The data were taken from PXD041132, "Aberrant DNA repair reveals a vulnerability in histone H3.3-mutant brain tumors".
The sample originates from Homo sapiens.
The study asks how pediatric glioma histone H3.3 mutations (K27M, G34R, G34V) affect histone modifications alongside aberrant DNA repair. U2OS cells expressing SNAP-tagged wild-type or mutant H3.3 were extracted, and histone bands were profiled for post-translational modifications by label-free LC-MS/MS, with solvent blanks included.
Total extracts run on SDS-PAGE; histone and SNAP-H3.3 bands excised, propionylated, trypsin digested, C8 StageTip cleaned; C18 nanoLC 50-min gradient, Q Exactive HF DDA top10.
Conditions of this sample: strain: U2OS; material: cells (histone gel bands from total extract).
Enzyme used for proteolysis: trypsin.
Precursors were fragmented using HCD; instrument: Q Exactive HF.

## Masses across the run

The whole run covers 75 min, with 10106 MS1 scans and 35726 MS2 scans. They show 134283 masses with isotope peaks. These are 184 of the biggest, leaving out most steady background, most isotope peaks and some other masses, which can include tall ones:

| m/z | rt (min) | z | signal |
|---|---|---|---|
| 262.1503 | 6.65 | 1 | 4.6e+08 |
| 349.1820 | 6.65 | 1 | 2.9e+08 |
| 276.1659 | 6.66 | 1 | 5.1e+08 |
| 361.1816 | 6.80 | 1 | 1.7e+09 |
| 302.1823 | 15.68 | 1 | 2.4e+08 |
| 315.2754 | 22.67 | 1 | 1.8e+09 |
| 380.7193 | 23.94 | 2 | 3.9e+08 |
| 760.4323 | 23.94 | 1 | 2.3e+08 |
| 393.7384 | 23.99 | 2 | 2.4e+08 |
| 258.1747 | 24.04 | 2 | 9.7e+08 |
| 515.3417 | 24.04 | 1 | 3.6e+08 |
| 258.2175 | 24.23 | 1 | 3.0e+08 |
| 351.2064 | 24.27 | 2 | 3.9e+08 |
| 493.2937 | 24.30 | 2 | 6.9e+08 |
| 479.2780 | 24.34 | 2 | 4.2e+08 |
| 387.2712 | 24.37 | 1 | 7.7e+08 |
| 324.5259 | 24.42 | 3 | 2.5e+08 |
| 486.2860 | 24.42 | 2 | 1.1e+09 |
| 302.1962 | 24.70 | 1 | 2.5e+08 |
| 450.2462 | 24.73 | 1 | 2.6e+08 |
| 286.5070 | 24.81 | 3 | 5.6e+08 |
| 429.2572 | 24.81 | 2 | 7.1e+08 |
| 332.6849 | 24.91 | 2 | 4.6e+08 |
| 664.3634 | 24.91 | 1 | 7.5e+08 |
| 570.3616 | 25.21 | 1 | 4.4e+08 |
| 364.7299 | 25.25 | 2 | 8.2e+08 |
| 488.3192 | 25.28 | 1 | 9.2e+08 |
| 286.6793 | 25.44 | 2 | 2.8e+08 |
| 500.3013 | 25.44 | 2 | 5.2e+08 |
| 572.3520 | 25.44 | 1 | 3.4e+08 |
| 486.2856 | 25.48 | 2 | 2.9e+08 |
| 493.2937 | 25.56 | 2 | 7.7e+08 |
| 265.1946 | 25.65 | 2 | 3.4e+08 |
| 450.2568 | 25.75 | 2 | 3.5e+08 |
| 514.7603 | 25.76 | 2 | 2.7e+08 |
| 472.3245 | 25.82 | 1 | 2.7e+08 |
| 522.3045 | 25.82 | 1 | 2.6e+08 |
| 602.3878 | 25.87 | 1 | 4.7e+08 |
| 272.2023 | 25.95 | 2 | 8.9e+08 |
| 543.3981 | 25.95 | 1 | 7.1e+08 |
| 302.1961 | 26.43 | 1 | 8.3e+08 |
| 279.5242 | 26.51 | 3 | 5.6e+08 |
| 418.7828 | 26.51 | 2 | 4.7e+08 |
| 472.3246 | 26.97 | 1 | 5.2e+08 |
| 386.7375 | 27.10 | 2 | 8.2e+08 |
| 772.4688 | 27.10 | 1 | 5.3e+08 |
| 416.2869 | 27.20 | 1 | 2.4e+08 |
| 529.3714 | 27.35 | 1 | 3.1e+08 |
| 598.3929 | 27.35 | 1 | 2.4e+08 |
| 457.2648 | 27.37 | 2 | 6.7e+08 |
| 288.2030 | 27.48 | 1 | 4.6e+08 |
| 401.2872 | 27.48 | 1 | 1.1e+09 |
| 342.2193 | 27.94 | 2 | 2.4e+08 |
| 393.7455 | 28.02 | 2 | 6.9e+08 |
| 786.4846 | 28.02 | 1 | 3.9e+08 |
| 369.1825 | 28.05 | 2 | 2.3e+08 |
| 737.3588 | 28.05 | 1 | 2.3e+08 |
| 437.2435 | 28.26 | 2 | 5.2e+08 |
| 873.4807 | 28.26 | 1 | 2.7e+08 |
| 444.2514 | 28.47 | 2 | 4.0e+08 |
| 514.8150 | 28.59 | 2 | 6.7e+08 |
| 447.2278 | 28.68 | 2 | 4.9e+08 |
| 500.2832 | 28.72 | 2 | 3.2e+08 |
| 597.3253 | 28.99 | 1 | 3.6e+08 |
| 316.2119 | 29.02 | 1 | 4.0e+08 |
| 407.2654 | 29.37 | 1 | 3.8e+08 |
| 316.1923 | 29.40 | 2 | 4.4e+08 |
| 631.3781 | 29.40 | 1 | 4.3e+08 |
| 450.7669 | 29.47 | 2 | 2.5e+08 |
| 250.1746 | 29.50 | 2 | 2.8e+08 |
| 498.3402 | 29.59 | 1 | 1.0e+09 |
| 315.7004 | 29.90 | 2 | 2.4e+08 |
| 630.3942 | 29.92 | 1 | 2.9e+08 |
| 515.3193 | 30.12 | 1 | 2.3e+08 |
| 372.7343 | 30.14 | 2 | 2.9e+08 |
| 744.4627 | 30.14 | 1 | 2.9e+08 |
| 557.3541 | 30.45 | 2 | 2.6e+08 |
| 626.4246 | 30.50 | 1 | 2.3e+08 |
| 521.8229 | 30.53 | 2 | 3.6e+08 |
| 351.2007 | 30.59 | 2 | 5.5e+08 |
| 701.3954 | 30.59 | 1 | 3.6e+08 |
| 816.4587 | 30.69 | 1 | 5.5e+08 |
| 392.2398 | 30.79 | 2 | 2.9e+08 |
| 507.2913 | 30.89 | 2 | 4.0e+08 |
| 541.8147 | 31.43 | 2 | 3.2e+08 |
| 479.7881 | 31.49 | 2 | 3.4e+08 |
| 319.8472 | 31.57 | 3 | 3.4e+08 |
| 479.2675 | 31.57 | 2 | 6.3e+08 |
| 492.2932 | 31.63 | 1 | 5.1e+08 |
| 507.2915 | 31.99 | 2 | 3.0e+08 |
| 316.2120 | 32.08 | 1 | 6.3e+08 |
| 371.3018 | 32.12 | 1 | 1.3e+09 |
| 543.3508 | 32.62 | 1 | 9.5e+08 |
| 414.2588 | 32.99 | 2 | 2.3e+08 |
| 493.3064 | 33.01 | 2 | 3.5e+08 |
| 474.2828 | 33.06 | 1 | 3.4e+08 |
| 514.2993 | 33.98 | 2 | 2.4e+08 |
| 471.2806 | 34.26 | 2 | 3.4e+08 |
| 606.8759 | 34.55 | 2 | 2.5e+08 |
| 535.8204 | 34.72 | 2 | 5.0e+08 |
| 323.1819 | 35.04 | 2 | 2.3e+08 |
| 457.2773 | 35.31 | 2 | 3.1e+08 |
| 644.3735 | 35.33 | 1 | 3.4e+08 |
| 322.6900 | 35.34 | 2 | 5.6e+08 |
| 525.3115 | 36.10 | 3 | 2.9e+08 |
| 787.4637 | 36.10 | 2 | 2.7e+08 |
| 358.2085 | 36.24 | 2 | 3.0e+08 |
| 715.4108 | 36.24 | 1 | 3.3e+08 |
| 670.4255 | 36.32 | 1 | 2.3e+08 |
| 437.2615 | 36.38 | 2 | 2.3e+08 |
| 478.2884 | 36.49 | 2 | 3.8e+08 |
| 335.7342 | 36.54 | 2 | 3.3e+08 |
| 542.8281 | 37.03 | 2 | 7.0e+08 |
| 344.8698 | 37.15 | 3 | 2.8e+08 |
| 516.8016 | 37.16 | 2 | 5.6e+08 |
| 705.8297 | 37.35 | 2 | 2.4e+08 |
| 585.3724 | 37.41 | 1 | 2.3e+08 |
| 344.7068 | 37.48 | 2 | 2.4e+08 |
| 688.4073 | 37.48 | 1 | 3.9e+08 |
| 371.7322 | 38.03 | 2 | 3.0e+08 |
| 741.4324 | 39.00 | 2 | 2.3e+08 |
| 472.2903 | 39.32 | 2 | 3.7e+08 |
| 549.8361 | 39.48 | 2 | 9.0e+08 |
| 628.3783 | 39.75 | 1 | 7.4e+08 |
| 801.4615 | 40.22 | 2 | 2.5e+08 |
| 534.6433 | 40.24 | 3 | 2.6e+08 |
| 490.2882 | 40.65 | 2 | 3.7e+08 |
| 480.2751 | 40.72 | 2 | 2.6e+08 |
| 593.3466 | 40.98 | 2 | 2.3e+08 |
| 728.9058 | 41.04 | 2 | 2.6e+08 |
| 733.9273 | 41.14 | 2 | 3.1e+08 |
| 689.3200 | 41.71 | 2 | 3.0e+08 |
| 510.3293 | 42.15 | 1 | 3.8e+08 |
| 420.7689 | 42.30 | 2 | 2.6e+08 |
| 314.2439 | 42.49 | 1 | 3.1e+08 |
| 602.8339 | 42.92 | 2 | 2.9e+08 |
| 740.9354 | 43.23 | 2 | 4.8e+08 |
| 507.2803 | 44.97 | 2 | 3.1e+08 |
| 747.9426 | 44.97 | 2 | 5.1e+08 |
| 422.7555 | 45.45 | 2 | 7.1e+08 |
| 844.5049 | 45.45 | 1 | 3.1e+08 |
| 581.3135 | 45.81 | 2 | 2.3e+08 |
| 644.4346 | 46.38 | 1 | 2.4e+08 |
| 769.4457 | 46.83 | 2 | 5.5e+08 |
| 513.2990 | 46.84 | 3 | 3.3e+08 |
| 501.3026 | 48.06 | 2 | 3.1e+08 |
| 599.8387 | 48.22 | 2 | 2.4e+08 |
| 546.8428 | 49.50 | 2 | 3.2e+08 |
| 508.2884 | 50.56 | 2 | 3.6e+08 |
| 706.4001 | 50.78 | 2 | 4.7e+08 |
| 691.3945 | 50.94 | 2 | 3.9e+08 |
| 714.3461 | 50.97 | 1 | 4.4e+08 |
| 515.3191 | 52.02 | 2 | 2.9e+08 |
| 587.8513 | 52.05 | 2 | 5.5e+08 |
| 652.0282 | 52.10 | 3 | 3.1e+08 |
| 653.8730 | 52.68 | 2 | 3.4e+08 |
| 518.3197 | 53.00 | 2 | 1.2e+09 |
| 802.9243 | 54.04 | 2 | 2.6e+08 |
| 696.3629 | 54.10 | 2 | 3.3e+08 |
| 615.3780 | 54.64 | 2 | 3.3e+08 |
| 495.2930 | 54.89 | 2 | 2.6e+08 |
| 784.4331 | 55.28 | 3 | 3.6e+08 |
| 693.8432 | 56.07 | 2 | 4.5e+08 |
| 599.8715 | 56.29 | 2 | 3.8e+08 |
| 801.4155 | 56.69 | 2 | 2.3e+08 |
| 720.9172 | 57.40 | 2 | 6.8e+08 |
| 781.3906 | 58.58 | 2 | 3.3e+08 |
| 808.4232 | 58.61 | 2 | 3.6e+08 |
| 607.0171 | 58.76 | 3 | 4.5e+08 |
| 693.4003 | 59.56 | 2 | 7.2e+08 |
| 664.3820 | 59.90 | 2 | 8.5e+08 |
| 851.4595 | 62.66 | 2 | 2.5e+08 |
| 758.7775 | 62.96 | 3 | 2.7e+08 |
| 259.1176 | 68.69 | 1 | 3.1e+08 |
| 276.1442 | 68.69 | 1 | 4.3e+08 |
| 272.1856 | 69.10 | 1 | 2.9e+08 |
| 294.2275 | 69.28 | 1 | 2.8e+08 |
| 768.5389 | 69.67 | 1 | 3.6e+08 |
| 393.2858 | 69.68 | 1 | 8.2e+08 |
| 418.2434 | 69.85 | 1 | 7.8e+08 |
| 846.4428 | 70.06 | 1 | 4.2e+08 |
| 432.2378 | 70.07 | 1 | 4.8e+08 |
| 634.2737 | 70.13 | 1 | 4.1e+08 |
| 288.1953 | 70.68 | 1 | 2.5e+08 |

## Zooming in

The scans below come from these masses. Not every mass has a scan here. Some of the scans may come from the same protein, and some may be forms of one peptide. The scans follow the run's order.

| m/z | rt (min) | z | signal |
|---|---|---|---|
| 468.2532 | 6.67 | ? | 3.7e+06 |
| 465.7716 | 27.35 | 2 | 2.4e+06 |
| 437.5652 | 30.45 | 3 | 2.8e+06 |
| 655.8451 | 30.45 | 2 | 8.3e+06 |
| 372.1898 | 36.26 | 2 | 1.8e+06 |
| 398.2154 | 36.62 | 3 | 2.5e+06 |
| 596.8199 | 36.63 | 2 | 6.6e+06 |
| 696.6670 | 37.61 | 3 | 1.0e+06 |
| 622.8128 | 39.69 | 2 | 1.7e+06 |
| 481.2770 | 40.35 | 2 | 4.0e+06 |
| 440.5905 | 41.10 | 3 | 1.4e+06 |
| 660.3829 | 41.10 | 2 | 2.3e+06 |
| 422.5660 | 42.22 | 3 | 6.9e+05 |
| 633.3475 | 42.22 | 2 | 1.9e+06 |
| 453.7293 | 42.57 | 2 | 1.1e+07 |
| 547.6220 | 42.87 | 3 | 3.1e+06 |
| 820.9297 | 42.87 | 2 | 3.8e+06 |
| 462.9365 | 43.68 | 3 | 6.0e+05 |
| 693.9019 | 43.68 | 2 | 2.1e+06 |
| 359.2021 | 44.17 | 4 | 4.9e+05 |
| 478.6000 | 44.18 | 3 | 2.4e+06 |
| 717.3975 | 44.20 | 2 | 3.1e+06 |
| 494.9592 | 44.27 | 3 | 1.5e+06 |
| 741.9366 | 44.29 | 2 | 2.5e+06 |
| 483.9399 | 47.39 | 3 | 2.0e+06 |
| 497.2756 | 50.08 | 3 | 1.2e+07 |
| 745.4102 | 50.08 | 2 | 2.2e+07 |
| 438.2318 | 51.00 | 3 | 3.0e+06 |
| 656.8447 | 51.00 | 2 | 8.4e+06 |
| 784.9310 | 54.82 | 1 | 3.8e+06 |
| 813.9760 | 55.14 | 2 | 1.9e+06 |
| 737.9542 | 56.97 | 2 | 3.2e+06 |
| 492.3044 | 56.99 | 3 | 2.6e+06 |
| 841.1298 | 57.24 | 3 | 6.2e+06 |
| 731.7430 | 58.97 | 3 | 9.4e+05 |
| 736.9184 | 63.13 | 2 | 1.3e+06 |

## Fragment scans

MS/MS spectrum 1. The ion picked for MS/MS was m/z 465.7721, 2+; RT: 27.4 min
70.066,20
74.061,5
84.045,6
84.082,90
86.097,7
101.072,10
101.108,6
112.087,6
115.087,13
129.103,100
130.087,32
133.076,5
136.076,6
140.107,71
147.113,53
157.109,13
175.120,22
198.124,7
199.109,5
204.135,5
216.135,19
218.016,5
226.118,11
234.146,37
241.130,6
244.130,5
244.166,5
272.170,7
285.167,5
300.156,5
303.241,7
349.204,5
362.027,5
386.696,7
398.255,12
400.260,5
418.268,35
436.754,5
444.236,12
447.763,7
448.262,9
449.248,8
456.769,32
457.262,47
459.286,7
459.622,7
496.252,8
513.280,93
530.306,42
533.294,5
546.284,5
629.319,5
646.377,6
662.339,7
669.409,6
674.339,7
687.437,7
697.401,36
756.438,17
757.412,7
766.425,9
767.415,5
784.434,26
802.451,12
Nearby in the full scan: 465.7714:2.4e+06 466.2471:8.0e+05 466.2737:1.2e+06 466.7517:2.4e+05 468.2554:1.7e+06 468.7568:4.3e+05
Annotation:
147.113 y1+
234.146 y2+
418.268 y3+
533.294 y4+
646.377 y5+
285.167 b2+
398.255 b3+
513.280 b4+
697.401 b5+
349.204 b5++
784.434 b6+
129.103 y1-H2O+
130.087 y1-NH3+
216.135 y2-H2O+
400.260 y3-H2O+
757.412 y6-NH3+
496.252 b4-NH3+
766.425 b6-H2O+
669.409 a5+
756.438 a6+
456.769 parent-H2O++
457.262 parent-NH3++
300.156 internal DK(prop)
84.045 imm. Q-NH3
84.082 imm. K-NH3
86.097 imm. L/I
101.072 imm. Q
101.108 imm. K
112.087 imm. R-NH3
Possible peptides:
* RQLDK(prop)SK (probable, 90%)
Source protein: 26S proteasome regulatory subunit 10B (PSMC6, P62333)

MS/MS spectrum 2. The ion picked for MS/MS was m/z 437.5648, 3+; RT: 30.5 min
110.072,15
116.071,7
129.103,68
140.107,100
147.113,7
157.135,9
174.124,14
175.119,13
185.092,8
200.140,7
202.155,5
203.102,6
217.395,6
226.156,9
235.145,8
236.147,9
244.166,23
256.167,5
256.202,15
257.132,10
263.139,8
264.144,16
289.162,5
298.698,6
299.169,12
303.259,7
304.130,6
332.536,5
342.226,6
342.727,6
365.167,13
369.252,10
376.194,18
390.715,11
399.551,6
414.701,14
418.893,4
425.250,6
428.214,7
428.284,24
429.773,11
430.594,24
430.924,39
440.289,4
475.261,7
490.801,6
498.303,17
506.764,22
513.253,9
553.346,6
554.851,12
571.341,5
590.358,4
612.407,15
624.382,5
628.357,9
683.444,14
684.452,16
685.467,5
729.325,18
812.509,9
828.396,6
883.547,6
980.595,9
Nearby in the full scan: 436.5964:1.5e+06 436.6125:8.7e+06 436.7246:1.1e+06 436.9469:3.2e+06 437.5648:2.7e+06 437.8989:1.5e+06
Annotation:
175.119 y1+
289.162 y3+
376.194 y4+
513.253 y5+
257.132 y5++
729.325 y7+
365.167 y7++
828.396 y8+
414.701 y8++
506.764 y9++
399.551 y10+++
299.169 b3+
390.715 b7-H2O++
110.072 imm. H
Possible peptides:
* GGK(prop)K(prop)VSEHSGGR (probable, 90%)
Source protein: Thioredoxin domain-containing protein 5 (TXNDC5, Q8NBS9)

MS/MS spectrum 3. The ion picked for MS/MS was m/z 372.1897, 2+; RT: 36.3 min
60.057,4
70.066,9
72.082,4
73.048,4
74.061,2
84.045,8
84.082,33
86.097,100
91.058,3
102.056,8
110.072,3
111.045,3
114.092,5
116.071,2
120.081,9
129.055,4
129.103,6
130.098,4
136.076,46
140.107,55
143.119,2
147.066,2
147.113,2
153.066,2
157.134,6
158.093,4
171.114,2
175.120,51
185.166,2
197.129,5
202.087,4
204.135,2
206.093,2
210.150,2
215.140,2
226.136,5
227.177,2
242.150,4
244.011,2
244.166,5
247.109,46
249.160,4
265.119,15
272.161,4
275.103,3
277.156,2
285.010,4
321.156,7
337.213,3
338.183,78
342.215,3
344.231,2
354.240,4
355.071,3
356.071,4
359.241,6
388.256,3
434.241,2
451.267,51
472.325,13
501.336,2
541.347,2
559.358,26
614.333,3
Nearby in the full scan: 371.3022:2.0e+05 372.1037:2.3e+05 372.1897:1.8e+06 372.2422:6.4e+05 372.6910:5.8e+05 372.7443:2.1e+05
Annotation: -
Possible peptides: unknown

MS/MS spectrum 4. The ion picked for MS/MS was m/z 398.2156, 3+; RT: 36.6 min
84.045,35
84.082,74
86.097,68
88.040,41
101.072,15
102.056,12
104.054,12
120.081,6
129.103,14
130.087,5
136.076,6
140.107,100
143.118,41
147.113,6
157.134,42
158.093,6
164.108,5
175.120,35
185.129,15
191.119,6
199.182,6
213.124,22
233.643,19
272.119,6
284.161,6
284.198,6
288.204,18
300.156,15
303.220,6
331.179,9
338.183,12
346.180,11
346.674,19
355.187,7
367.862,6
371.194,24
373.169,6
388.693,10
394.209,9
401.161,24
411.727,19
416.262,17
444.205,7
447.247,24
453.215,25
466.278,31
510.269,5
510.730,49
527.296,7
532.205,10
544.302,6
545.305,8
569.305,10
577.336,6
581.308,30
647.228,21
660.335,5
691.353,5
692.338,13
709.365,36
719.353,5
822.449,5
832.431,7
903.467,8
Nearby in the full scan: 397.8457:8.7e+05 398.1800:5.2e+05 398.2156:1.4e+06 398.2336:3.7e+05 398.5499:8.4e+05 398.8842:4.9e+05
Annotation:
147.113 y1+
466.278 y3+
233.643 y3++
581.308 y4+
709.365 y5+
355.187 y5++
822.449 y6+
411.727 y6++
447.247 y7++
300.156 b2+
371.194 b3+
129.103 y1-H2O+
130.087 y1-NH3+
691.353 y5-H2O+
692.338 y5-NH3+
346.180 y5-H2O++
346.674 y5-NH3++
88.040 a1+
84.045 imm. Q-NH3
84.082 imm. K-NH3
86.097 imm. L/I
101.072 imm. Q
136.076 imm. Y
Possible peptides:
* DK(prop)ALQDYRK (probable, 90%)
Source protein: 26S proteasome regulatory subunit 10B (PSMC6, P62333)

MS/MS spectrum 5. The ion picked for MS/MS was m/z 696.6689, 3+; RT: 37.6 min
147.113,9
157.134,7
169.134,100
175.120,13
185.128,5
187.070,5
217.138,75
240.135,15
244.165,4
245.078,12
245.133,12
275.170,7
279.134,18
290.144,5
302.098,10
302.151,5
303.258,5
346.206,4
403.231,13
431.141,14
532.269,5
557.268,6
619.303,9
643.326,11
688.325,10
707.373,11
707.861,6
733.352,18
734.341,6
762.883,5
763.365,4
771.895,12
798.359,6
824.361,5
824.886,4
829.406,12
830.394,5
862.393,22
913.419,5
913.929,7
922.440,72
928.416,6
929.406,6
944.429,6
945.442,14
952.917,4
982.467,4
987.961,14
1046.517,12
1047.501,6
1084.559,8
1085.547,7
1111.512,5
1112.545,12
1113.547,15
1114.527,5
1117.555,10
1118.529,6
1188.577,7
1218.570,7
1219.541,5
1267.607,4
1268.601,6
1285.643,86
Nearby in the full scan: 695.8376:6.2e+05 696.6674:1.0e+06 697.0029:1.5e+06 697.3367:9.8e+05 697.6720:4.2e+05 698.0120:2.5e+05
Annotation:
147.113 y1+
275.170 y3+
346.206 y4+
403.231 y5+
532.269 y6+
619.303 y7+
733.352 y8+
862.393 y9+
1046.517 y10+
1117.555 y11+
1188.577 y12+
1285.643 y13+
643.326 y13++
707.373 y14++
771.895 y15++
829.406 y16++
922.440 y18++
987.961 y19++
245.133 b2+
302.151 b3+
1268.601 y13-NH3+
762.883 y15-H2O++
913.929 y18-NH3++
217.138 a2+
187.070 internal GE
240.135 internal PAA
245.078 internal ED
302.098 internal GED
431.141 internal GEDE
Possible peptides:
* LMGEDEKPAAK(prop)ENSEGAGAK (probable, 90%)
Source protein: Prefoldin subunit 2 (PFDN2, Q9UHV9)

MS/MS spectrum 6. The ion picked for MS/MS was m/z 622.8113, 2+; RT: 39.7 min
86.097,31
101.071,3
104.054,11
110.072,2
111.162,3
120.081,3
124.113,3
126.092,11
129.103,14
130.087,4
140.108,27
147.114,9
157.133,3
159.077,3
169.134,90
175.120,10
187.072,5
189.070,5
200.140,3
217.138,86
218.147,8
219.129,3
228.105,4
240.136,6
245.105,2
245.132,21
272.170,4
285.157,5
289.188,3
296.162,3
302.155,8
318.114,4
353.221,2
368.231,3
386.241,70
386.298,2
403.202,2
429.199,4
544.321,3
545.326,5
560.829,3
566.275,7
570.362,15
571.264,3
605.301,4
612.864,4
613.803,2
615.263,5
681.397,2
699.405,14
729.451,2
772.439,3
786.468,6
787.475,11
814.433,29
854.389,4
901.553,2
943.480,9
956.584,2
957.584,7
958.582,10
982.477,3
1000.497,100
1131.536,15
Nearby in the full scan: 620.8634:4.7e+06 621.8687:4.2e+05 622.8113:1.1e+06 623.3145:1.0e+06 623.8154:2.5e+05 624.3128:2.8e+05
Against scan 5, this peptide measures about 843.38 Da lighter. The peaks in common include that scan's b2+, b3+ and y1+. Moved by the same mass, divided by the ion's charge: that scan's y19++ to 566.275 (y10++ here).
Annotation:
147.114 y1+
289.188 y3+
386.241 y4+
570.362 y5+
699.405 y6+
814.433 y7+
943.480 y8+
1000.497 y9+
1131.536 y10+
566.275 y10++
245.132 b2+
302.155 b3+
129.103 y1-H2O+
130.087 y1-NH3+
200.140 y2-H2O+
368.231 y4-H2O+
681.397 y6-H2O+
217.138 a2+
159.077 internal GE-CO
187.072 internal GE
189.070 internal MG
240.136 internal PAA
318.114 internal MGE
353.221 internal K(prop)PA
429.199 internal DEK(prop)
86.097 imm. L/I
104.054 imm. M
Possible peptides:
* LMGEDEK(prop)PAAK (probable, 90%)
Source protein: Prefoldin subunit 2 (PFDN2, Q9UHV9)

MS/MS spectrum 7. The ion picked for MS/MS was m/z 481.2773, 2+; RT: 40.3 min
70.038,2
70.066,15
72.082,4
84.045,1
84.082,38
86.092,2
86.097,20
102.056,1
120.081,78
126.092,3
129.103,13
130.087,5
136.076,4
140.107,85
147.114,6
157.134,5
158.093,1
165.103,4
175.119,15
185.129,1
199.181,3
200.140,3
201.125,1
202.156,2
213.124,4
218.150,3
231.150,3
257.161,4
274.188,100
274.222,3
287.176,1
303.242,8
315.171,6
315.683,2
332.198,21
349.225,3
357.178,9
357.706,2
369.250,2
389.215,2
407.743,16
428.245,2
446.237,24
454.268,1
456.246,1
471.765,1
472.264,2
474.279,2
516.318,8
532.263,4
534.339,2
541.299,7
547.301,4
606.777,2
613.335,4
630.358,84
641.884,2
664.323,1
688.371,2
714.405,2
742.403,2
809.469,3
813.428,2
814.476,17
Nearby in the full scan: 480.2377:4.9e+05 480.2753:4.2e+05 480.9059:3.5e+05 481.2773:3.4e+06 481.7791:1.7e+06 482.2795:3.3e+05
Annotation:
175.119 y1+
274.188 y2+
389.215 y3+
446.237 y4+
630.358 y5+
315.683 y5++
814.476 y6+
407.743 y6++
332.198 b2+
516.318 b3+
287.176 b4++
688.371 b5+
158.093 y1-NH3+
257.161 y2-NH3+
613.335 y5-NH3+
315.171 b2-NH3+
357.178 internal K(prop)GD
369.250 internal K(prop)K(prop)
456.246 internal K(prop)GDV
541.299 internal K(prop)K(prop)GD
72.082 imm. V
120.081 imm. F
Possible peptides:
* FK(prop)K(prop)GDVR (probable, 90%)
Source protein: ATP-dependent RNA helicase DDX1 (DDX1, Q92499)

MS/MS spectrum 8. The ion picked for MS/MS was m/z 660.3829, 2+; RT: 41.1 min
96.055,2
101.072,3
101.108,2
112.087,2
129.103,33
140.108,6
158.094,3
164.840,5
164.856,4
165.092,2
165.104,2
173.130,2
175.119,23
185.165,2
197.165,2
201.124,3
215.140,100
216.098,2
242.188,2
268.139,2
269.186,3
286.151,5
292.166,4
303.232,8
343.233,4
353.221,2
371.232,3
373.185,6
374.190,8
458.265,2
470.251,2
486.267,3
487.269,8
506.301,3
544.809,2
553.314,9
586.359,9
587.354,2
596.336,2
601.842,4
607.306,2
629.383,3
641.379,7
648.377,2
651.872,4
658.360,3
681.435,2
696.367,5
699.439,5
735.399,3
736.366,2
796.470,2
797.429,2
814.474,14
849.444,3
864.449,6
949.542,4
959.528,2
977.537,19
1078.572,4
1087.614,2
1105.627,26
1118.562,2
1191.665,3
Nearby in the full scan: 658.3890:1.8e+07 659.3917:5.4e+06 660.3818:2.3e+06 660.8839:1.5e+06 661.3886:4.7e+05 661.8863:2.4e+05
Annotation:
215.140 y2+
343.233 y3+
506.301 y4+
949.542 y8+
1078.572 y9+
1191.665 y10+
596.336 y10++
242.188 b2+
371.232 b3+
458.265 b4+
586.359 b5+
699.439 b6+
814.474 b7+
977.537 b8+
1105.627 b9+
553.314 b9++
601.842 b10++
353.221 b3-H2O+
681.435 b6-H2O+
796.470 b7-H2O+
797.429 b7-NH3+
959.528 b8-H2O+
1087.614 b9-H2O+
544.809 b9-NH3++
101.108 a1+
651.872 parent-NH3++
292.166 internal YK
Possible peptides:
* KLESKLDYKPV (secure, 99%)
Source protein: 26S proteasome regulatory subunit 10B (PSMC6, P62333)

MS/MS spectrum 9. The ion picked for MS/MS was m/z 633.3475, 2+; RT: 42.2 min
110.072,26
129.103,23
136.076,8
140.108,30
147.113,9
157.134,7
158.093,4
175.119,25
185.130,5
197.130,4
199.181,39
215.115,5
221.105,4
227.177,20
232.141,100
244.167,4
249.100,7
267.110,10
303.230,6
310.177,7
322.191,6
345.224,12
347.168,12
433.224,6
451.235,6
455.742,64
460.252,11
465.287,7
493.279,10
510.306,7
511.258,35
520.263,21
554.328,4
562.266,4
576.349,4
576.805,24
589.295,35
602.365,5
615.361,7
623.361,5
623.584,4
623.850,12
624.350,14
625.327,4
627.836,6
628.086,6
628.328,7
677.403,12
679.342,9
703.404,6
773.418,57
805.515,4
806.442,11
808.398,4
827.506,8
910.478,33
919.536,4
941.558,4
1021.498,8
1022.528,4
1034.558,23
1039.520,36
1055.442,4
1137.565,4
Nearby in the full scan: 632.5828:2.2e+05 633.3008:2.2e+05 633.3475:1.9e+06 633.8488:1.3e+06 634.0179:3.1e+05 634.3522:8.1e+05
Annotation:
175.119 y1+
232.141 y2+
347.168 y3+
460.252 y4+
589.295 y5+
773.418 y6+
910.478 y7+
455.742 y7++
1039.520 y8+
520.263 y8++
576.805 y9++
227.177 b2+
493.279 b4+
677.403 b5+
806.442 b6+
1034.558 b8+
158.093 y1-NH3+
215.115 y2-NH3+
511.258 y8-H2O++
199.181 a2+
465.287 a4+
249.100 internal EH-H2O
267.110 internal EH
322.191 internal HK(prop)
451.235 internal EHK(prop)
110.072 imm. H
Possible peptides:
* LLEHK(prop)EIDGR (probable, 90%)
Source protein: 26S proteasome regulatory subunit 10B (PSMC6, P62333)

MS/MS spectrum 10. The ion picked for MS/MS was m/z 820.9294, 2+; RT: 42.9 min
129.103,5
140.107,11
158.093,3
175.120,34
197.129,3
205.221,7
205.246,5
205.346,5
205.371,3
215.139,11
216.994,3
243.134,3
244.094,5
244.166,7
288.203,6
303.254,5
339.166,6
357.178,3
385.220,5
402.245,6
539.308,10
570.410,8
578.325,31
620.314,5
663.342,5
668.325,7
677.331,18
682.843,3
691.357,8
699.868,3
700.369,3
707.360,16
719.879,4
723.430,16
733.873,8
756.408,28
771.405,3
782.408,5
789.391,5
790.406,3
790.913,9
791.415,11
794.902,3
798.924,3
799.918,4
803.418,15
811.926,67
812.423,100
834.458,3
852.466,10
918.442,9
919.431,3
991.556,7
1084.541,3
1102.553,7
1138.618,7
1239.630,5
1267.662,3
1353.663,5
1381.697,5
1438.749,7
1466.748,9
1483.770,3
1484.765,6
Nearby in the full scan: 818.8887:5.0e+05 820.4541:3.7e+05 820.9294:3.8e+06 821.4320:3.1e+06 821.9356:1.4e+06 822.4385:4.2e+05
Annotation:
175.120 y1+
288.203 y2+
402.245 y3+
539.308 y4+
723.430 y5+
852.466 y6+
578.325 y8++
699.868 y10++
756.408 y11++
243.134 b2+
357.178 b3+
789.391 b6+
918.442 b7+
1102.553 b8+
1239.630 b9+
620.314 b9++
1353.663 b10+
677.331 b10++
1466.748 b11+
733.873 b11++
158.093 y1-NH3+
385.220 y3-NH3+
834.458 y6-H2O+
991.556 y7-NH3+
1138.618 y8-NH3+
1267.662 y9-NH3+
1381.697 y10-NH3+
691.357 y10-NH3++
339.166 b3-H2O+
1084.541 b8-H2O+
668.325 b10-H2O++
215.139 a2+
1438.749 a11+
811.926 parent-H2O++
812.423 parent-NH3++
244.094 internal NE
700.369 y10++ isotope
Possible peptides:
* ELNEFREK(prop)HNIR (probable, 90%)
Source protein: Prefoldin subunit 2 (PFDN2, Q9UHV9)

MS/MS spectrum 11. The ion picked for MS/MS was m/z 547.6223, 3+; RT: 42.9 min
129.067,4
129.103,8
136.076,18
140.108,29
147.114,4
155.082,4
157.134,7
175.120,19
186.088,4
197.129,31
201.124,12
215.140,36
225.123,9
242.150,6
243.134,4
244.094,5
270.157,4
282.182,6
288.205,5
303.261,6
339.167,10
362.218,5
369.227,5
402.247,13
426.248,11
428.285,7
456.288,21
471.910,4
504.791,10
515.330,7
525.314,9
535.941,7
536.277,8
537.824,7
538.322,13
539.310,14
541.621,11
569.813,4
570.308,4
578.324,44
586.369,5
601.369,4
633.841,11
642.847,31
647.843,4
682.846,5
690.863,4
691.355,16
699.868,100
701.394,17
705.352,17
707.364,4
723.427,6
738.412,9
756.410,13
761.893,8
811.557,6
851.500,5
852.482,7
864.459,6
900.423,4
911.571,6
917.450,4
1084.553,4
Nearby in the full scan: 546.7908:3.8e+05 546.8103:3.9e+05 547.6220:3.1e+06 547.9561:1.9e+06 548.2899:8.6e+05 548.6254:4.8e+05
The same neutral mass as scan 10, at another charge and at about the same time. The peaks in common include scan 10's y1+, y2+, y3+, y4+, y5+, y8++, y10++ and y11++.
Annotation:
175.120 y1+
288.205 y2+
402.247 y3+
539.310 y4+
270.157 y4++
723.427 y5+
362.218 y5++
504.791 y7++
578.324 y8++
642.847 y9++
699.868 y10++
756.410 y11++
243.134 b2+
569.813 y8-NH3++
633.841 y9-H2O++
690.863 y10-H2O++
691.355 y10-NH3++
225.123 b2-H2O+
339.167 b3-H2O+
900.423 b7-H2O+
1084.553 b8-H2O+
215.140 a2+
541.621 parent-H2O+++
244.094 internal NE
Possible peptides:
* ELNEFREK(prop)HNIR (probable, 90%)
Source protein: Prefoldin subunit 2 (PFDN2, Q9UHV9)

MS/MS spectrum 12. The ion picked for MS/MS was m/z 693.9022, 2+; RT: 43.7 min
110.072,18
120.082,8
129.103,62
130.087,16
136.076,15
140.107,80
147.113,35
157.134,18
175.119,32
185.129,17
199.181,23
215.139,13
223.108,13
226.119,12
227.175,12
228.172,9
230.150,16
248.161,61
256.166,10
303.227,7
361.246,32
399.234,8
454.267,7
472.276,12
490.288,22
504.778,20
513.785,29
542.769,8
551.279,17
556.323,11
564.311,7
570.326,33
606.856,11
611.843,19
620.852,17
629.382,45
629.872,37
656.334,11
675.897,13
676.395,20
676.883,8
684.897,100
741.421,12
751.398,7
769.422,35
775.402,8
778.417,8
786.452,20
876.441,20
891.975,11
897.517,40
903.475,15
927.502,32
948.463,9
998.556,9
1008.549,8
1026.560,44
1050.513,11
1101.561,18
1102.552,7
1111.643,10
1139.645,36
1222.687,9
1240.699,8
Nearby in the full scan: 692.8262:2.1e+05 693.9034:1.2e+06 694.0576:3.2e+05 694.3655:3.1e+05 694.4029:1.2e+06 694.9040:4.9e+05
Annotation:
147.113 y1+
248.161 y2+
361.246 y3+
490.288 y4+
629.382 y10++
399.234 b3+
656.334 b5+
769.422 b6+
897.517 b7+
1026.560 b8+
513.785 b8++
1139.645 b9+
570.326 b9++
1240.699 b10+
620.852 b10++
129.103 y1-H2O+
130.087 y1-NH3+
230.150 y2-H2O+
472.276 y4-H2O+
1008.549 b8-H2O+
504.778 b8-H2O++
1222.687 b10-H2O+
611.843 b10-H2O++
215.139 a2+
1111.643 a9+
684.897 parent-H2O++
Possible peptides:
* ELREQLKELTK (secure, 99%)
Source protein: 26S proteasome regulatory subunit 10B (PSMC6, P62333)

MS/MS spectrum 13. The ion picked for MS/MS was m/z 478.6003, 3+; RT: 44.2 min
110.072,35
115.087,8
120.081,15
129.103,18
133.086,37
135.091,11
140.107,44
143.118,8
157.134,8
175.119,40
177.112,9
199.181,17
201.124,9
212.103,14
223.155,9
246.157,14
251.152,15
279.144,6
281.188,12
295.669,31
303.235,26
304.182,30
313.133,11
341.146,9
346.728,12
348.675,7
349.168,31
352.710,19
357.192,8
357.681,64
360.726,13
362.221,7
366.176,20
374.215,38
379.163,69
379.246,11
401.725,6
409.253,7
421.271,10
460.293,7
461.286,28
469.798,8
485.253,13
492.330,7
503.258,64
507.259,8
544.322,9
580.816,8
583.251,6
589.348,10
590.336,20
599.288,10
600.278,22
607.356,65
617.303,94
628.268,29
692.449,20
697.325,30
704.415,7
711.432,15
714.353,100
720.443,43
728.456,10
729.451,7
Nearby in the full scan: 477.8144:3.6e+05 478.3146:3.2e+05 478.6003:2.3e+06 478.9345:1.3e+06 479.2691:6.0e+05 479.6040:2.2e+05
Annotation:
175.119 y1+
246.157 y2+
374.215 y3+
503.258 y4+
617.303 y5+
714.353 y6+
357.681 y6++
379.246 b3+
492.330 b4+
607.356 b5+
304.182 b5++
720.443 b6+
360.726 b6++
409.253 b7++
357.192 y3-NH3+
485.253 y4-H2O+
599.288 y5-H2O+
600.278 y5-NH3+
697.325 y6-NH3+
348.675 y6-H2O++
349.168 y6-NH3++
362.221 b3-NH3+
589.348 b5-H2O+
590.336 b5-NH3+
295.669 b5-NH3++
692.449 a6+
212.103 internal PN
223.155 internal IH-CO
251.152 internal IH
341.146 internal PNE
366.176 internal HID
110.072 imm. H
Possible peptides:
* KIHIDLPNEQAR (secure, 99%)
Source protein: 26S proteasome regulatory subunit 10B (PSMC6, P62333)

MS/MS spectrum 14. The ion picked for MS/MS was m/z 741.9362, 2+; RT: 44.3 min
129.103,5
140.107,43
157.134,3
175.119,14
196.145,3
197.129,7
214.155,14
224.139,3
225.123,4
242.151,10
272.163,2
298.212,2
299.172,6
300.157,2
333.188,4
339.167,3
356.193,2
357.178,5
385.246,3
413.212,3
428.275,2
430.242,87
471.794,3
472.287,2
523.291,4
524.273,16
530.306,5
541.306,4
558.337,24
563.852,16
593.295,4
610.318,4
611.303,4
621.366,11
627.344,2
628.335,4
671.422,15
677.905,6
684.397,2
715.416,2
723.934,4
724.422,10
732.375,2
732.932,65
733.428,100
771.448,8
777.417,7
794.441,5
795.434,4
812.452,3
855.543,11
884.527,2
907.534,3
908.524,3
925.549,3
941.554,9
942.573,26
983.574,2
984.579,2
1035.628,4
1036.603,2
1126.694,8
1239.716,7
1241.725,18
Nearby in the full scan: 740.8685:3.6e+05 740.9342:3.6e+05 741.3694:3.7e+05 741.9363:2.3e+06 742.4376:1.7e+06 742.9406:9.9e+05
Annotation:
175.119 y1+
333.188 y3+
430.242 y4+
558.337 y5+
671.422 y6+
855.543 y7+
428.275 y7++
942.573 y8+
471.794 y8++
1126.694 y9+
563.852 y9++
1241.725 y10+
621.366 y10++
677.905 y11++
242.151 b2+
357.178 b3+
628.335 b5+
812.452 b6+
413.212 y4-NH3+
224.139 b2-H2O+
225.123 b2-NH3+
339.167 b3-H2O+
523.291 b4-H2O+
524.273 b4-NH3+
610.318 b5-H2O+
611.303 b5-NH3+
794.441 b6-H2O+
795.434 b6-NH3+
907.534 b7-H2O+
1035.628 b8-H2O+
1036.603 b8-NH3+
214.155 a2+
732.932 parent-H2O++
733.428 parent-NH3++
272.163 internal K(prop)S
298.212 internal K(prop)L
300.157 internal DK(prop)
385.246 internal SK(prop)L
Possible peptides:
* QLDK(prop)SK(prop)LKPGTR (probable, 90%)
Source protein: 26S proteasome regulatory subunit 10B (PSMC6, P62333)

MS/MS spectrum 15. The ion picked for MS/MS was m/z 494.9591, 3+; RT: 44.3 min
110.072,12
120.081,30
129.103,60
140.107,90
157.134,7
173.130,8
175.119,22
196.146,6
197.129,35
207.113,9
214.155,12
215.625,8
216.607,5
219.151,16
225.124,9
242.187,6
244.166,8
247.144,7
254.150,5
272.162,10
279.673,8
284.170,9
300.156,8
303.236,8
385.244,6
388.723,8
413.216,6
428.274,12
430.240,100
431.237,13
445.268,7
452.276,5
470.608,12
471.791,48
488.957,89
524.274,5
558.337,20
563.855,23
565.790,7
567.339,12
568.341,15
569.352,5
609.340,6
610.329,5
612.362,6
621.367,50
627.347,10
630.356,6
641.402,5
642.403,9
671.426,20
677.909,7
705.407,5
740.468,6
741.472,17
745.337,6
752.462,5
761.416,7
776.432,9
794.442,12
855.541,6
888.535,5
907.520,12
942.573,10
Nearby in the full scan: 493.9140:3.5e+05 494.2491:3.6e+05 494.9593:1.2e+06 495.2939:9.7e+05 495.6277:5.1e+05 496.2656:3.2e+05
Same neutral mass as scan 14, at another charge and at about the same time. The peaks in common include scan 14's y6+, y7+, y7++, y8+, y8++, y9++, y10++ and y11++.
Annotation:
175.119 y1+
430.240 y4+
215.625 y4++
558.337 y5+
279.673 y5++
671.426 y6+
855.541 y7+
428.274 y7++
942.573 y8+
471.791 y8++
563.855 y9++
621.367 y10++
677.909 y11++
452.276 y11+++
413.216 y4-NH3+
207.113 y4-NH3++
612.362 y10-H2O++
225.124 b2-NH3+
524.274 b4-NH3+
610.329 b5-H2O+
794.442 b6-H2O+
907.520 b7-H2O+
567.339 b9-NH3++
214.155 a2+
488.957 parent-H2O+++
242.187 internal LK
244.166 internal K(prop)S-CO
254.150 internal K(prop)S-H2O
272.162 internal K(prop)S
300.156 internal DK(prop)
385.244 internal SK(prop)L
Possible peptides:
* QLDK(prop)SK(prop)LKPGTR (probable, 90%)
Source protein: 26S proteasome regulatory subunit 10B (PSMC6, P62333)

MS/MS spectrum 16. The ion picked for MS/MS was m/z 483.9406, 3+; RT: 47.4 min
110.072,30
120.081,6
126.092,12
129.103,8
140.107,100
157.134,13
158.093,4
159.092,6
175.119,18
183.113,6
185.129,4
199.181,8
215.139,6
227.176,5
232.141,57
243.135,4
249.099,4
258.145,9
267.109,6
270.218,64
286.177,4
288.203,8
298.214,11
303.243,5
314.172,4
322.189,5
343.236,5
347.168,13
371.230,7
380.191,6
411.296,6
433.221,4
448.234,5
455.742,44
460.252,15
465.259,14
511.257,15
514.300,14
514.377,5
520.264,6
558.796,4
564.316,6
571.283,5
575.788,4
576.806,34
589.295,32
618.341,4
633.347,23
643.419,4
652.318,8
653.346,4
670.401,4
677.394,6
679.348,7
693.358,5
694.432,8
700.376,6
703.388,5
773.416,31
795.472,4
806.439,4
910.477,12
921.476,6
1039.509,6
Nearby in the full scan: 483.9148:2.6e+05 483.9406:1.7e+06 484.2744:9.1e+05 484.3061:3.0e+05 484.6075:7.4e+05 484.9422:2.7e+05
Compared with scan 9, this peptide measures about 184.12 Da heavier. Shared peaks include scan 9's y4+, y5+, y6+, y7+, y7++, y8+, y8++ and y9++. Shifted by that mass: that scan's b2+ to 411.296 (b3+ here), b4+ to 677.394 (b5+ here).
Annotation:
175.119 y1+
232.141 y2+
347.168 y3+
460.252 y4+
589.295 y5+
773.416 y6+
910.477 y7+
455.742 y7++
1039.509 y8+
520.264 y8++
576.806 y9++
633.347 y10++
298.214 b2+
411.296 b3+
677.394 b5+
158.093 y1-NH3+
571.283 y5-H2O+
511.257 y8-H2O++
157.134 a1+
270.218 a2+
199.181 internal LL-CO
215.139 internal LE-CO
227.176 internal LL
243.135 internal LE
249.099 internal EH-H2O
267.109 internal EH
286.177 internal K(prop)E-CO
314.172 internal K(prop)E
322.189 internal HK(prop)
380.191 internal LEH
564.316 internal LEHK(prop)
110.072 imm. H
Possible peptides:
* K(prop)LLEHK(prop)EIDGR (favoured, 75%)
* (prop)-KLLEHK(prop)EIDGR (outside chance, 15%)
Too few site-determining ions to place the modification firmly.
Source protein: 26S proteasome regulatory subunit 10B (PSMC6, P62333)

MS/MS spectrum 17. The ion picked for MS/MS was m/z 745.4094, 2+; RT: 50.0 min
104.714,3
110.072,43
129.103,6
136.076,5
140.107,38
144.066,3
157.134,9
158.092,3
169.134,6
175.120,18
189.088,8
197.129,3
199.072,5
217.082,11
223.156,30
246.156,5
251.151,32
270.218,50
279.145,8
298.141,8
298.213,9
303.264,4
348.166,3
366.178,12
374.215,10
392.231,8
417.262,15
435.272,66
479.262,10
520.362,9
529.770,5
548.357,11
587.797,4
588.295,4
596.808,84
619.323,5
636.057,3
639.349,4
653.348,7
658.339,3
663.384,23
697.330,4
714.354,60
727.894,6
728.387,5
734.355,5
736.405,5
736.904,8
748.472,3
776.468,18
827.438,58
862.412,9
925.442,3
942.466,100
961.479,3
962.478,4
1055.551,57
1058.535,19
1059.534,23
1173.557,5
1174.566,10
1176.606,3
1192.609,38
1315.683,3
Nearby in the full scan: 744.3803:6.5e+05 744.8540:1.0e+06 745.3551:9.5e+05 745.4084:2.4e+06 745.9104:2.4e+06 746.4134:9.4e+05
Against scan 13, the neutral mass is about 56.03 Da heavier. Recurring here: scan 13's y1+, y2+, y3+ and y6+. Shifted by that mass: scan 13's b3+ to 435.272, b4+ to 548.357, b5+ to 663.384, b6+ to 776.468.
Annotation:
175.120 y1+
246.156 y2+
374.215 y3+
714.354 y6+
827.438 y7+
942.466 y8+
1055.551 y9+
1192.609 y10+
596.808 y10++
653.348 y11++
298.213 b2+
435.272 b3+
548.357 b4+
663.384 b5+
776.468 b6+
158.092 y1-NH3+
697.330 y6-NH3+
925.442 y8-NH3+
587.797 y10-H2O++
588.295 y10-NH3++
417.262 b3-H2O+
157.134 a1+
270.218 a2+
520.362 a4+
748.472 a6+
736.405 parent-H2O++
736.904 parent-NH3++
223.156 internal IH-CO
251.151 internal IH
366.178 internal HID
479.262 internal IHID
110.072 imm. H
Possible peptides:
* K(prop)IHIDLPNEQAR (probable, 90%)
Source protein: 26S proteasome regulatory subunit 10B (PSMC6, P62333)

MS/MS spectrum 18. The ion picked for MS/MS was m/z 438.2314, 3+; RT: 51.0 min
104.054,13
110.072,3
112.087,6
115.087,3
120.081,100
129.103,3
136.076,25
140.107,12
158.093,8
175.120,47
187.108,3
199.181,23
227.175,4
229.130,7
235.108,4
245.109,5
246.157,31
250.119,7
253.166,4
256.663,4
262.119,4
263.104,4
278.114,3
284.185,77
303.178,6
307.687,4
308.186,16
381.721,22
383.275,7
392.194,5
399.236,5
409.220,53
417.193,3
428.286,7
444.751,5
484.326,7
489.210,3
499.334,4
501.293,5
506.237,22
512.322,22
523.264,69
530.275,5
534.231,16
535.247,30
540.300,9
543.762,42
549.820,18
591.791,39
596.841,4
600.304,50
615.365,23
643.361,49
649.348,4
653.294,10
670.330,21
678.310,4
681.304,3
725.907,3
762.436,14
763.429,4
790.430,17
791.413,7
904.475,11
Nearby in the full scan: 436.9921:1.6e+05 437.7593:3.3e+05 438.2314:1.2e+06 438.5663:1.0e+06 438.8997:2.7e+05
Annotation:
175.120 y1+
246.157 y2+
409.220 y3+
523.264 y4+
670.330 y5+
543.762 y8++
600.304 y9++
227.175 b2+
383.275 b3+
512.322 b4+
256.663 b4++
643.361 b5+
790.430 b6+
904.475 b7+
158.093 y1-NH3+
229.130 y2-NH3+
392.194 y3-NH3+
506.237 y4-NH3+
535.247 y8-NH3++
591.791 y9-NH3++
199.181 a2+
484.326 a4+
615.365 a5+
762.436 a6+
235.108 internal YA
250.119 internal NY-CO
262.119 internal FN
278.114 internal NY
399.236 internal IRE
417.193 internal REM
530.275 internal IREM
104.054 imm. M
112.087 imm. R-NH3
120.081 imm. F
136.076 imm. Y
Possible peptides:
* LIREMFNYAR (secure, 99%)
Source protein: 26S proteasome regulatory subunit 10B (PSMC6, P62333)

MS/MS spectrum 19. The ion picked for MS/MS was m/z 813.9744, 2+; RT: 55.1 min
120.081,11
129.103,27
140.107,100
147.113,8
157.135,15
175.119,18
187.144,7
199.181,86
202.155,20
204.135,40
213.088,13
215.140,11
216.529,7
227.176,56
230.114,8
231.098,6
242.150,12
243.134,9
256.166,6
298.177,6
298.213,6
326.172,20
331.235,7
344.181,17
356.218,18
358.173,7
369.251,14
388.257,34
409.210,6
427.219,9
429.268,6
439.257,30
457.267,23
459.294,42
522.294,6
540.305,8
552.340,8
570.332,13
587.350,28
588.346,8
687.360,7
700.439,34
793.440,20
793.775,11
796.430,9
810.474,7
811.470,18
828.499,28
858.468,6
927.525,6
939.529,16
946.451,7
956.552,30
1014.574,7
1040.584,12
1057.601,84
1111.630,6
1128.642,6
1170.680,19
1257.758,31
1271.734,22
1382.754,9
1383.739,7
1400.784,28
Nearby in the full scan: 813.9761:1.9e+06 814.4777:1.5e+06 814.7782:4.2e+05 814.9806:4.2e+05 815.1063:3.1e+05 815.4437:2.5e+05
Annotation:
147.113 y1+
204.135 y2+
388.257 y3+
459.294 y4+
587.350 y5+
700.439 y6+
828.499 y7+
956.552 y8+
1057.601 y9+
1170.680 y10+
1271.734 y11+
1400.784 y12+
227.176 b2+
356.218 b3+
457.267 b4+
927.525 b8+
129.103 y1-H2O+
570.332 y5-NH3+
811.470 y7-NH3+
939.529 y8-NH3+
1382.754 y12-H2O+
1383.739 y12-NH3+
439.257 b4-H2O+
552.340 b5-H2O+
199.181 a2+
187.144 internal TL-CO
213.088 internal ET-H2O
215.140 internal TL
230.114 internal TQ
231.098 internal ET
242.150 internal QL
243.134 internal IE
256.166 internal AK(prop)
326.172 internal IET-H2O
344.181 internal IET
358.173 internal TQQ
Possible peptides:
* IIETLTQQLQAK(prop)GK (probable, 90%)
Source protein: Prefoldin subunit 2 (PFDN2, Q9UHV9)

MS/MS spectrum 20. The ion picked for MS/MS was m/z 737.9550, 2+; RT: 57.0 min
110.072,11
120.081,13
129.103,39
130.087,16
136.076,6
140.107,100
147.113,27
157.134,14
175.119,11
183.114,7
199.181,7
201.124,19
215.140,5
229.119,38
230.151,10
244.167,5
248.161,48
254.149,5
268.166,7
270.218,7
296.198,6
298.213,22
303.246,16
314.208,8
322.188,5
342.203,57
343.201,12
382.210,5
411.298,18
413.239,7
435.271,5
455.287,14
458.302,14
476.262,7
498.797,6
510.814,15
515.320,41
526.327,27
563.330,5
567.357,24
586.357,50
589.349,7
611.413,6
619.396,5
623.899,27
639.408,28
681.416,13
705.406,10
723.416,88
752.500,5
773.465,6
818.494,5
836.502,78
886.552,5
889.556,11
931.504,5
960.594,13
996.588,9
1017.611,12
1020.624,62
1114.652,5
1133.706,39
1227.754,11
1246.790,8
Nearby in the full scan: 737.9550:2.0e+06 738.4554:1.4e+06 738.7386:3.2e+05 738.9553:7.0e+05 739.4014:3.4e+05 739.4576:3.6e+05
Annotation:
147.113 y1+
248.161 y2+
458.302 y4+
515.320 y5+
586.357 y6+
723.416 y7+
836.502 y8+
1020.624 y9+
510.814 y9++
1133.706 y10+
567.357 y10++
1246.790 y11+
623.899 y11++
681.416 y12++
229.119 b2+
342.203 b3+
455.287 b4+
639.408 b5+
752.500 b6+
889.556 b7+
960.594 b8+
1017.611 b9+
1227.754 b11+
129.103 y1-H2O+
130.087 y1-NH3+
230.151 y2-H2O+
705.406 y7-H2O+
818.494 y8-H2O+
201.124 a2+
314.208 a3+
611.413 a5+
215.140 internal IT
268.166 internal GPI
270.218 internal LK(prop)-CO
298.213 internal LK(prop)
322.188 internal IHA
411.298 internal ILK(prop)
435.271 internal K(prop)IH
526.327 internal DILK(prop)
110.072 imm. H
Possible peptides:
* LDILK(prop)IHAGPITK (probable, 90%)
Source protein: 26S proteasome regulatory subunit 10B (PSMC6, P62333)

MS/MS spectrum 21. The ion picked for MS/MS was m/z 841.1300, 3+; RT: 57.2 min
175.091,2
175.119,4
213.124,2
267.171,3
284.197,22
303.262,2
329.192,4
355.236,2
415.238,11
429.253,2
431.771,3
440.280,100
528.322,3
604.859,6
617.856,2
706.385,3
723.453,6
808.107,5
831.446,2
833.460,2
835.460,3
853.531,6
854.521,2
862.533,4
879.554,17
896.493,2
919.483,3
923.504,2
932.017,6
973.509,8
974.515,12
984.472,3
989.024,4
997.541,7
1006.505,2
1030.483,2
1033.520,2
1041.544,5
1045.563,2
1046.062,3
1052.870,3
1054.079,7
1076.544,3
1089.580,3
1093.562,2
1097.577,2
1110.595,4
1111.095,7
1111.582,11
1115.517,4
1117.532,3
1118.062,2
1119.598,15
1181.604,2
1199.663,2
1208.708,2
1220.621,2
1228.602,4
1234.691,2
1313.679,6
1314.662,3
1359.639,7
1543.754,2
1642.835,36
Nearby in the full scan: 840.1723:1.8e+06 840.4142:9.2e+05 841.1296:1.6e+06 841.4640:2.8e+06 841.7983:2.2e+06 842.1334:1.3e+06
Annotation:
175.119 y1+
329.192 y3+
879.554 y8+
440.280 y8++
1208.708 y11+
604.859 y11++
896.493 y16++
932.017 y17++
997.541 y18++
1054.079 y19++
1119.598 y20++
808.107 y21+++
284.197 b2+
415.238 b3+
528.322 b4+
831.446 b7+
1313.679 b11+
1642.835 b14+
862.533 y8-NH3+
431.771 y8-NH3++
923.504 y17-NH3++
989.024 y18-NH3++
1045.563 y19-NH3++
1110.595 y20-H2O++
1111.095 y20-NH3++
267.171 b2-NH3+
835.460 parent-NH3+++
429.253 internal K(prop)MI
1046.062 y19-NH3++ isotope
Possible peptides:
* VK(prop)MIMATNRPDTLDPALLRPGR (uncertain, 40%)
Source protein: 26S proteasome regulatory subunit 10B (PSMC6, P62333), if the peptide is right

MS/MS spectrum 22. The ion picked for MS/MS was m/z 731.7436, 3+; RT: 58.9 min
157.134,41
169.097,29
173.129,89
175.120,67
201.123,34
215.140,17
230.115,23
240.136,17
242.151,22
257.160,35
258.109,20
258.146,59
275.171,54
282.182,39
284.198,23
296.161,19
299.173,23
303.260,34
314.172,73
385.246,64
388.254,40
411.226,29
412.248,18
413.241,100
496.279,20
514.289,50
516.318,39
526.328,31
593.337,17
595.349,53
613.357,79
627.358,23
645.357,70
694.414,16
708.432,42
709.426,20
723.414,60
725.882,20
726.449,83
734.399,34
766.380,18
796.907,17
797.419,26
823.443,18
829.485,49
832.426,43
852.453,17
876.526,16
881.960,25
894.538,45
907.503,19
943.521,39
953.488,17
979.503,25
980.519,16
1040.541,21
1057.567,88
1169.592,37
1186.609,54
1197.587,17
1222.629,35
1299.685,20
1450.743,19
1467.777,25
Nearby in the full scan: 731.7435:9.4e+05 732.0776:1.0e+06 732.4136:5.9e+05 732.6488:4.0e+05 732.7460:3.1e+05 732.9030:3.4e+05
Annotation:
275.171 y2+
388.254 y3+
516.318 y4+
645.357 y5+
829.485 y6+
943.521 y7+
1057.567 y8+
1186.609 y9+
1299.685 y10+
1467.777 y12+
734.399 y12++
201.123 b2+
385.246 b3+
514.289 b4+
613.357 b5+
726.449 b6+
412.248 b7++
894.538 b8+
257.160 y2-H2O+
258.146 y2-NH3+
627.358 y5-H2O+
314.172 y5-H2O++
1040.541 y8-NH3+
1169.592 y9-NH3+
1450.743 y12-NH3+
725.882 y12-NH3++
496.279 b4-H2O+
595.349 b5-H2O+
708.432 b6-H2O+
709.426 b6-NH3+
876.526 b8-H2O+
173.129 a2+
169.097 internal PA
230.115 internal EQ-CO
242.151 internal QI
258.109 internal EQ
282.182 internal LPA
284.198 internal VK(prop)
299.173 internal NK(prop)
411.226 internal PALE
413.241 internal VK(prop)E
526.328 internal K(prop)EVL
Possible peptides:
* TVK(prop)EVLPALENNK(prop)EQIQK (probable, 90%)
Source protein: Prefoldin subunit 2 (PFDN2, Q9UHV9)

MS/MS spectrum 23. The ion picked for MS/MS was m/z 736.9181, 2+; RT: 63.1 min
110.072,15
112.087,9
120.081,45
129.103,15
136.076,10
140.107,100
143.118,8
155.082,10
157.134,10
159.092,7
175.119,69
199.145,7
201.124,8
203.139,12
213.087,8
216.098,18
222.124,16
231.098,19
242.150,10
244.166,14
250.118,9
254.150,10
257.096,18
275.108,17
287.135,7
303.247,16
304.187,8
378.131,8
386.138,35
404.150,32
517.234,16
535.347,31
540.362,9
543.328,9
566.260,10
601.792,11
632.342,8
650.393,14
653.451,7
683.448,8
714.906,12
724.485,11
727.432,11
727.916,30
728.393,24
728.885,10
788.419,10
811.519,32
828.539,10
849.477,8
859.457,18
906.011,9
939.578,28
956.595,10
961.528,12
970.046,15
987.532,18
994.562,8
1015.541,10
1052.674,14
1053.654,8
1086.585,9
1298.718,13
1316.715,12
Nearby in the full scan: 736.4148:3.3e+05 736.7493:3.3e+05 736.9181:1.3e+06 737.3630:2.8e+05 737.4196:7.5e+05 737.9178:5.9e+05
Annotation:
175.119 y1+
828.539 y7+
956.595 y8+
535.347 y9++
650.393 y11++
275.108 b2+
404.150 b3+
517.234 b4+
1298.718 b11+
540.362 y4-NH3+
653.451 y5-NH3+
724.485 y6-NH3+
811.519 y7-NH3+
939.578 y8-NH3+
257.096 b2-H2O+
386.138 b3-H2O+
727.916 parent-H2O++
213.087 internal TE-H2O
216.098 internal QS
231.098 internal TE
242.150 internal LQ
287.135 internal QSA
112.087 imm. R-NH3
Possible peptides:
* (ac)-MTELQSALLLRR (probable, 90%)
Source protein: Ubiquitin-conjugating enzyme E2 G1 (UBE2G1, P62253)

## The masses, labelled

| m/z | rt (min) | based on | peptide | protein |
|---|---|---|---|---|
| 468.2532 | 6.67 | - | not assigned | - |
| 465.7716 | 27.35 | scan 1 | RQLDK(prop)SK | PSMC6 |
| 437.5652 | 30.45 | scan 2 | GGK(prop)K(prop)VSEHSGGR | TXNDC5 |
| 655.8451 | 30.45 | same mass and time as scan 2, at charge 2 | GGK(prop)K(prop)VSEHSGGR | TXNDC5 |
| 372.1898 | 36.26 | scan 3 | not assigned | - |
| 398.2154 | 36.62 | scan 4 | DK(prop)ALQDYRK | PSMC6 |
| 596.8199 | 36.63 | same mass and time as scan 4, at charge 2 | DK(prop)ALQDYRK | PSMC6 |
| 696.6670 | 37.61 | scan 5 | LMGEDEKPAAK(prop)ENSEGAGAK | PFDN2 |
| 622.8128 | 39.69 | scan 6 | LMGEDEK(prop)PAAK | PFDN2 |
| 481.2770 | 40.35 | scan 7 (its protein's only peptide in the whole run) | FK(prop)K(prop)GDVR | DDX1 (rests on one peptide) |
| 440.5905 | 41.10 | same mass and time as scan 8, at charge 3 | KLESKLDYKPV | PSMC6 |
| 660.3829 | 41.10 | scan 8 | KLESKLDYKPV | PSMC6 |
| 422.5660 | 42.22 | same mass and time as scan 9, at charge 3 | LLEHK(prop)EIDGR | PSMC6 |
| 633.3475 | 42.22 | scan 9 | LLEHK(prop)EIDGR | PSMC6 |
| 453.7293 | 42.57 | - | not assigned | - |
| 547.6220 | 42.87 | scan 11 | ELNEFREK(prop)HNIR | PFDN2 |
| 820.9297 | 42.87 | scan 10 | ELNEFREK(prop)HNIR | PFDN2 |
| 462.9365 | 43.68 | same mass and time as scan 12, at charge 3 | ELREQLKELTK | PSMC6 |
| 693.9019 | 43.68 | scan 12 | ELREQLKELTK | PSMC6 |
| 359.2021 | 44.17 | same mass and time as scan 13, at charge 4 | KIHIDLPNEQAR | PSMC6 |
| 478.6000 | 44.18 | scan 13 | KIHIDLPNEQAR | PSMC6 |
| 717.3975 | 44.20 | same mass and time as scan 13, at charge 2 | KIHIDLPNEQAR | PSMC6 |
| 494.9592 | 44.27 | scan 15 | QLDK(prop)SK(prop)LKPGTR | PSMC6 |
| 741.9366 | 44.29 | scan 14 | QLDK(prop)SK(prop)LKPGTR | PSMC6 |
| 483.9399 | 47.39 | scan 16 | K(prop)LLEHK(prop)EIDGR (site uncertain) | PSMC6 |
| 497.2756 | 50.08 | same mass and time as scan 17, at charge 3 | K(prop)IHIDLPNEQAR | PSMC6 |
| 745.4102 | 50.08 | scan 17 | K(prop)IHIDLPNEQAR | PSMC6 |
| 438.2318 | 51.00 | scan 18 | LIREMFNYAR | PSMC6 |
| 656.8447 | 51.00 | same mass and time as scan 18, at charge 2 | LIREMFNYAR | PSMC6 |
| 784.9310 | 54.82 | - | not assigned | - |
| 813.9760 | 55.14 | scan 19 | IIETLTQQLQAK(prop)GK | PFDN2 |
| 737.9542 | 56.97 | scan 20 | LDILK(prop)IHAGPITK | PSMC6 |
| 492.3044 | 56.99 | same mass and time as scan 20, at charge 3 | LDILK(prop)IHAGPITK | PSMC6 |
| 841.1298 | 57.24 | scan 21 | VK(prop)MIMATNRPDTLDPALLRPGR (only a guess) | PSMC6, if the peptide is right |
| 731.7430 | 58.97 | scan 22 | TVK(prop)EVLPALENNK(prop)EQIQK | PFDN2 |
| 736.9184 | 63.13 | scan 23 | (ac)-MTELQSALLLRR | UBE2G1 |

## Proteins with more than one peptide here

- Scans 1, 4, 8, 9, 12, 13, 14, 15, 16, 17, 18 and 20: 10 peptides of 26S proteasome regulatory subunit 10B (PSMC6, P62333). These scans cover residues 6-25, 28-38, 85-97, 214-223, 298-322 and 379-389 of its 389 residues. Scan 21 may belong here too.
- Scans 5, 6, 10, 11, 19 and 22: 5 peptides of Prefoldin subunit 2 (PFDN2, Q9UHV9). These scans cover residues 82-145 of its 154 residues.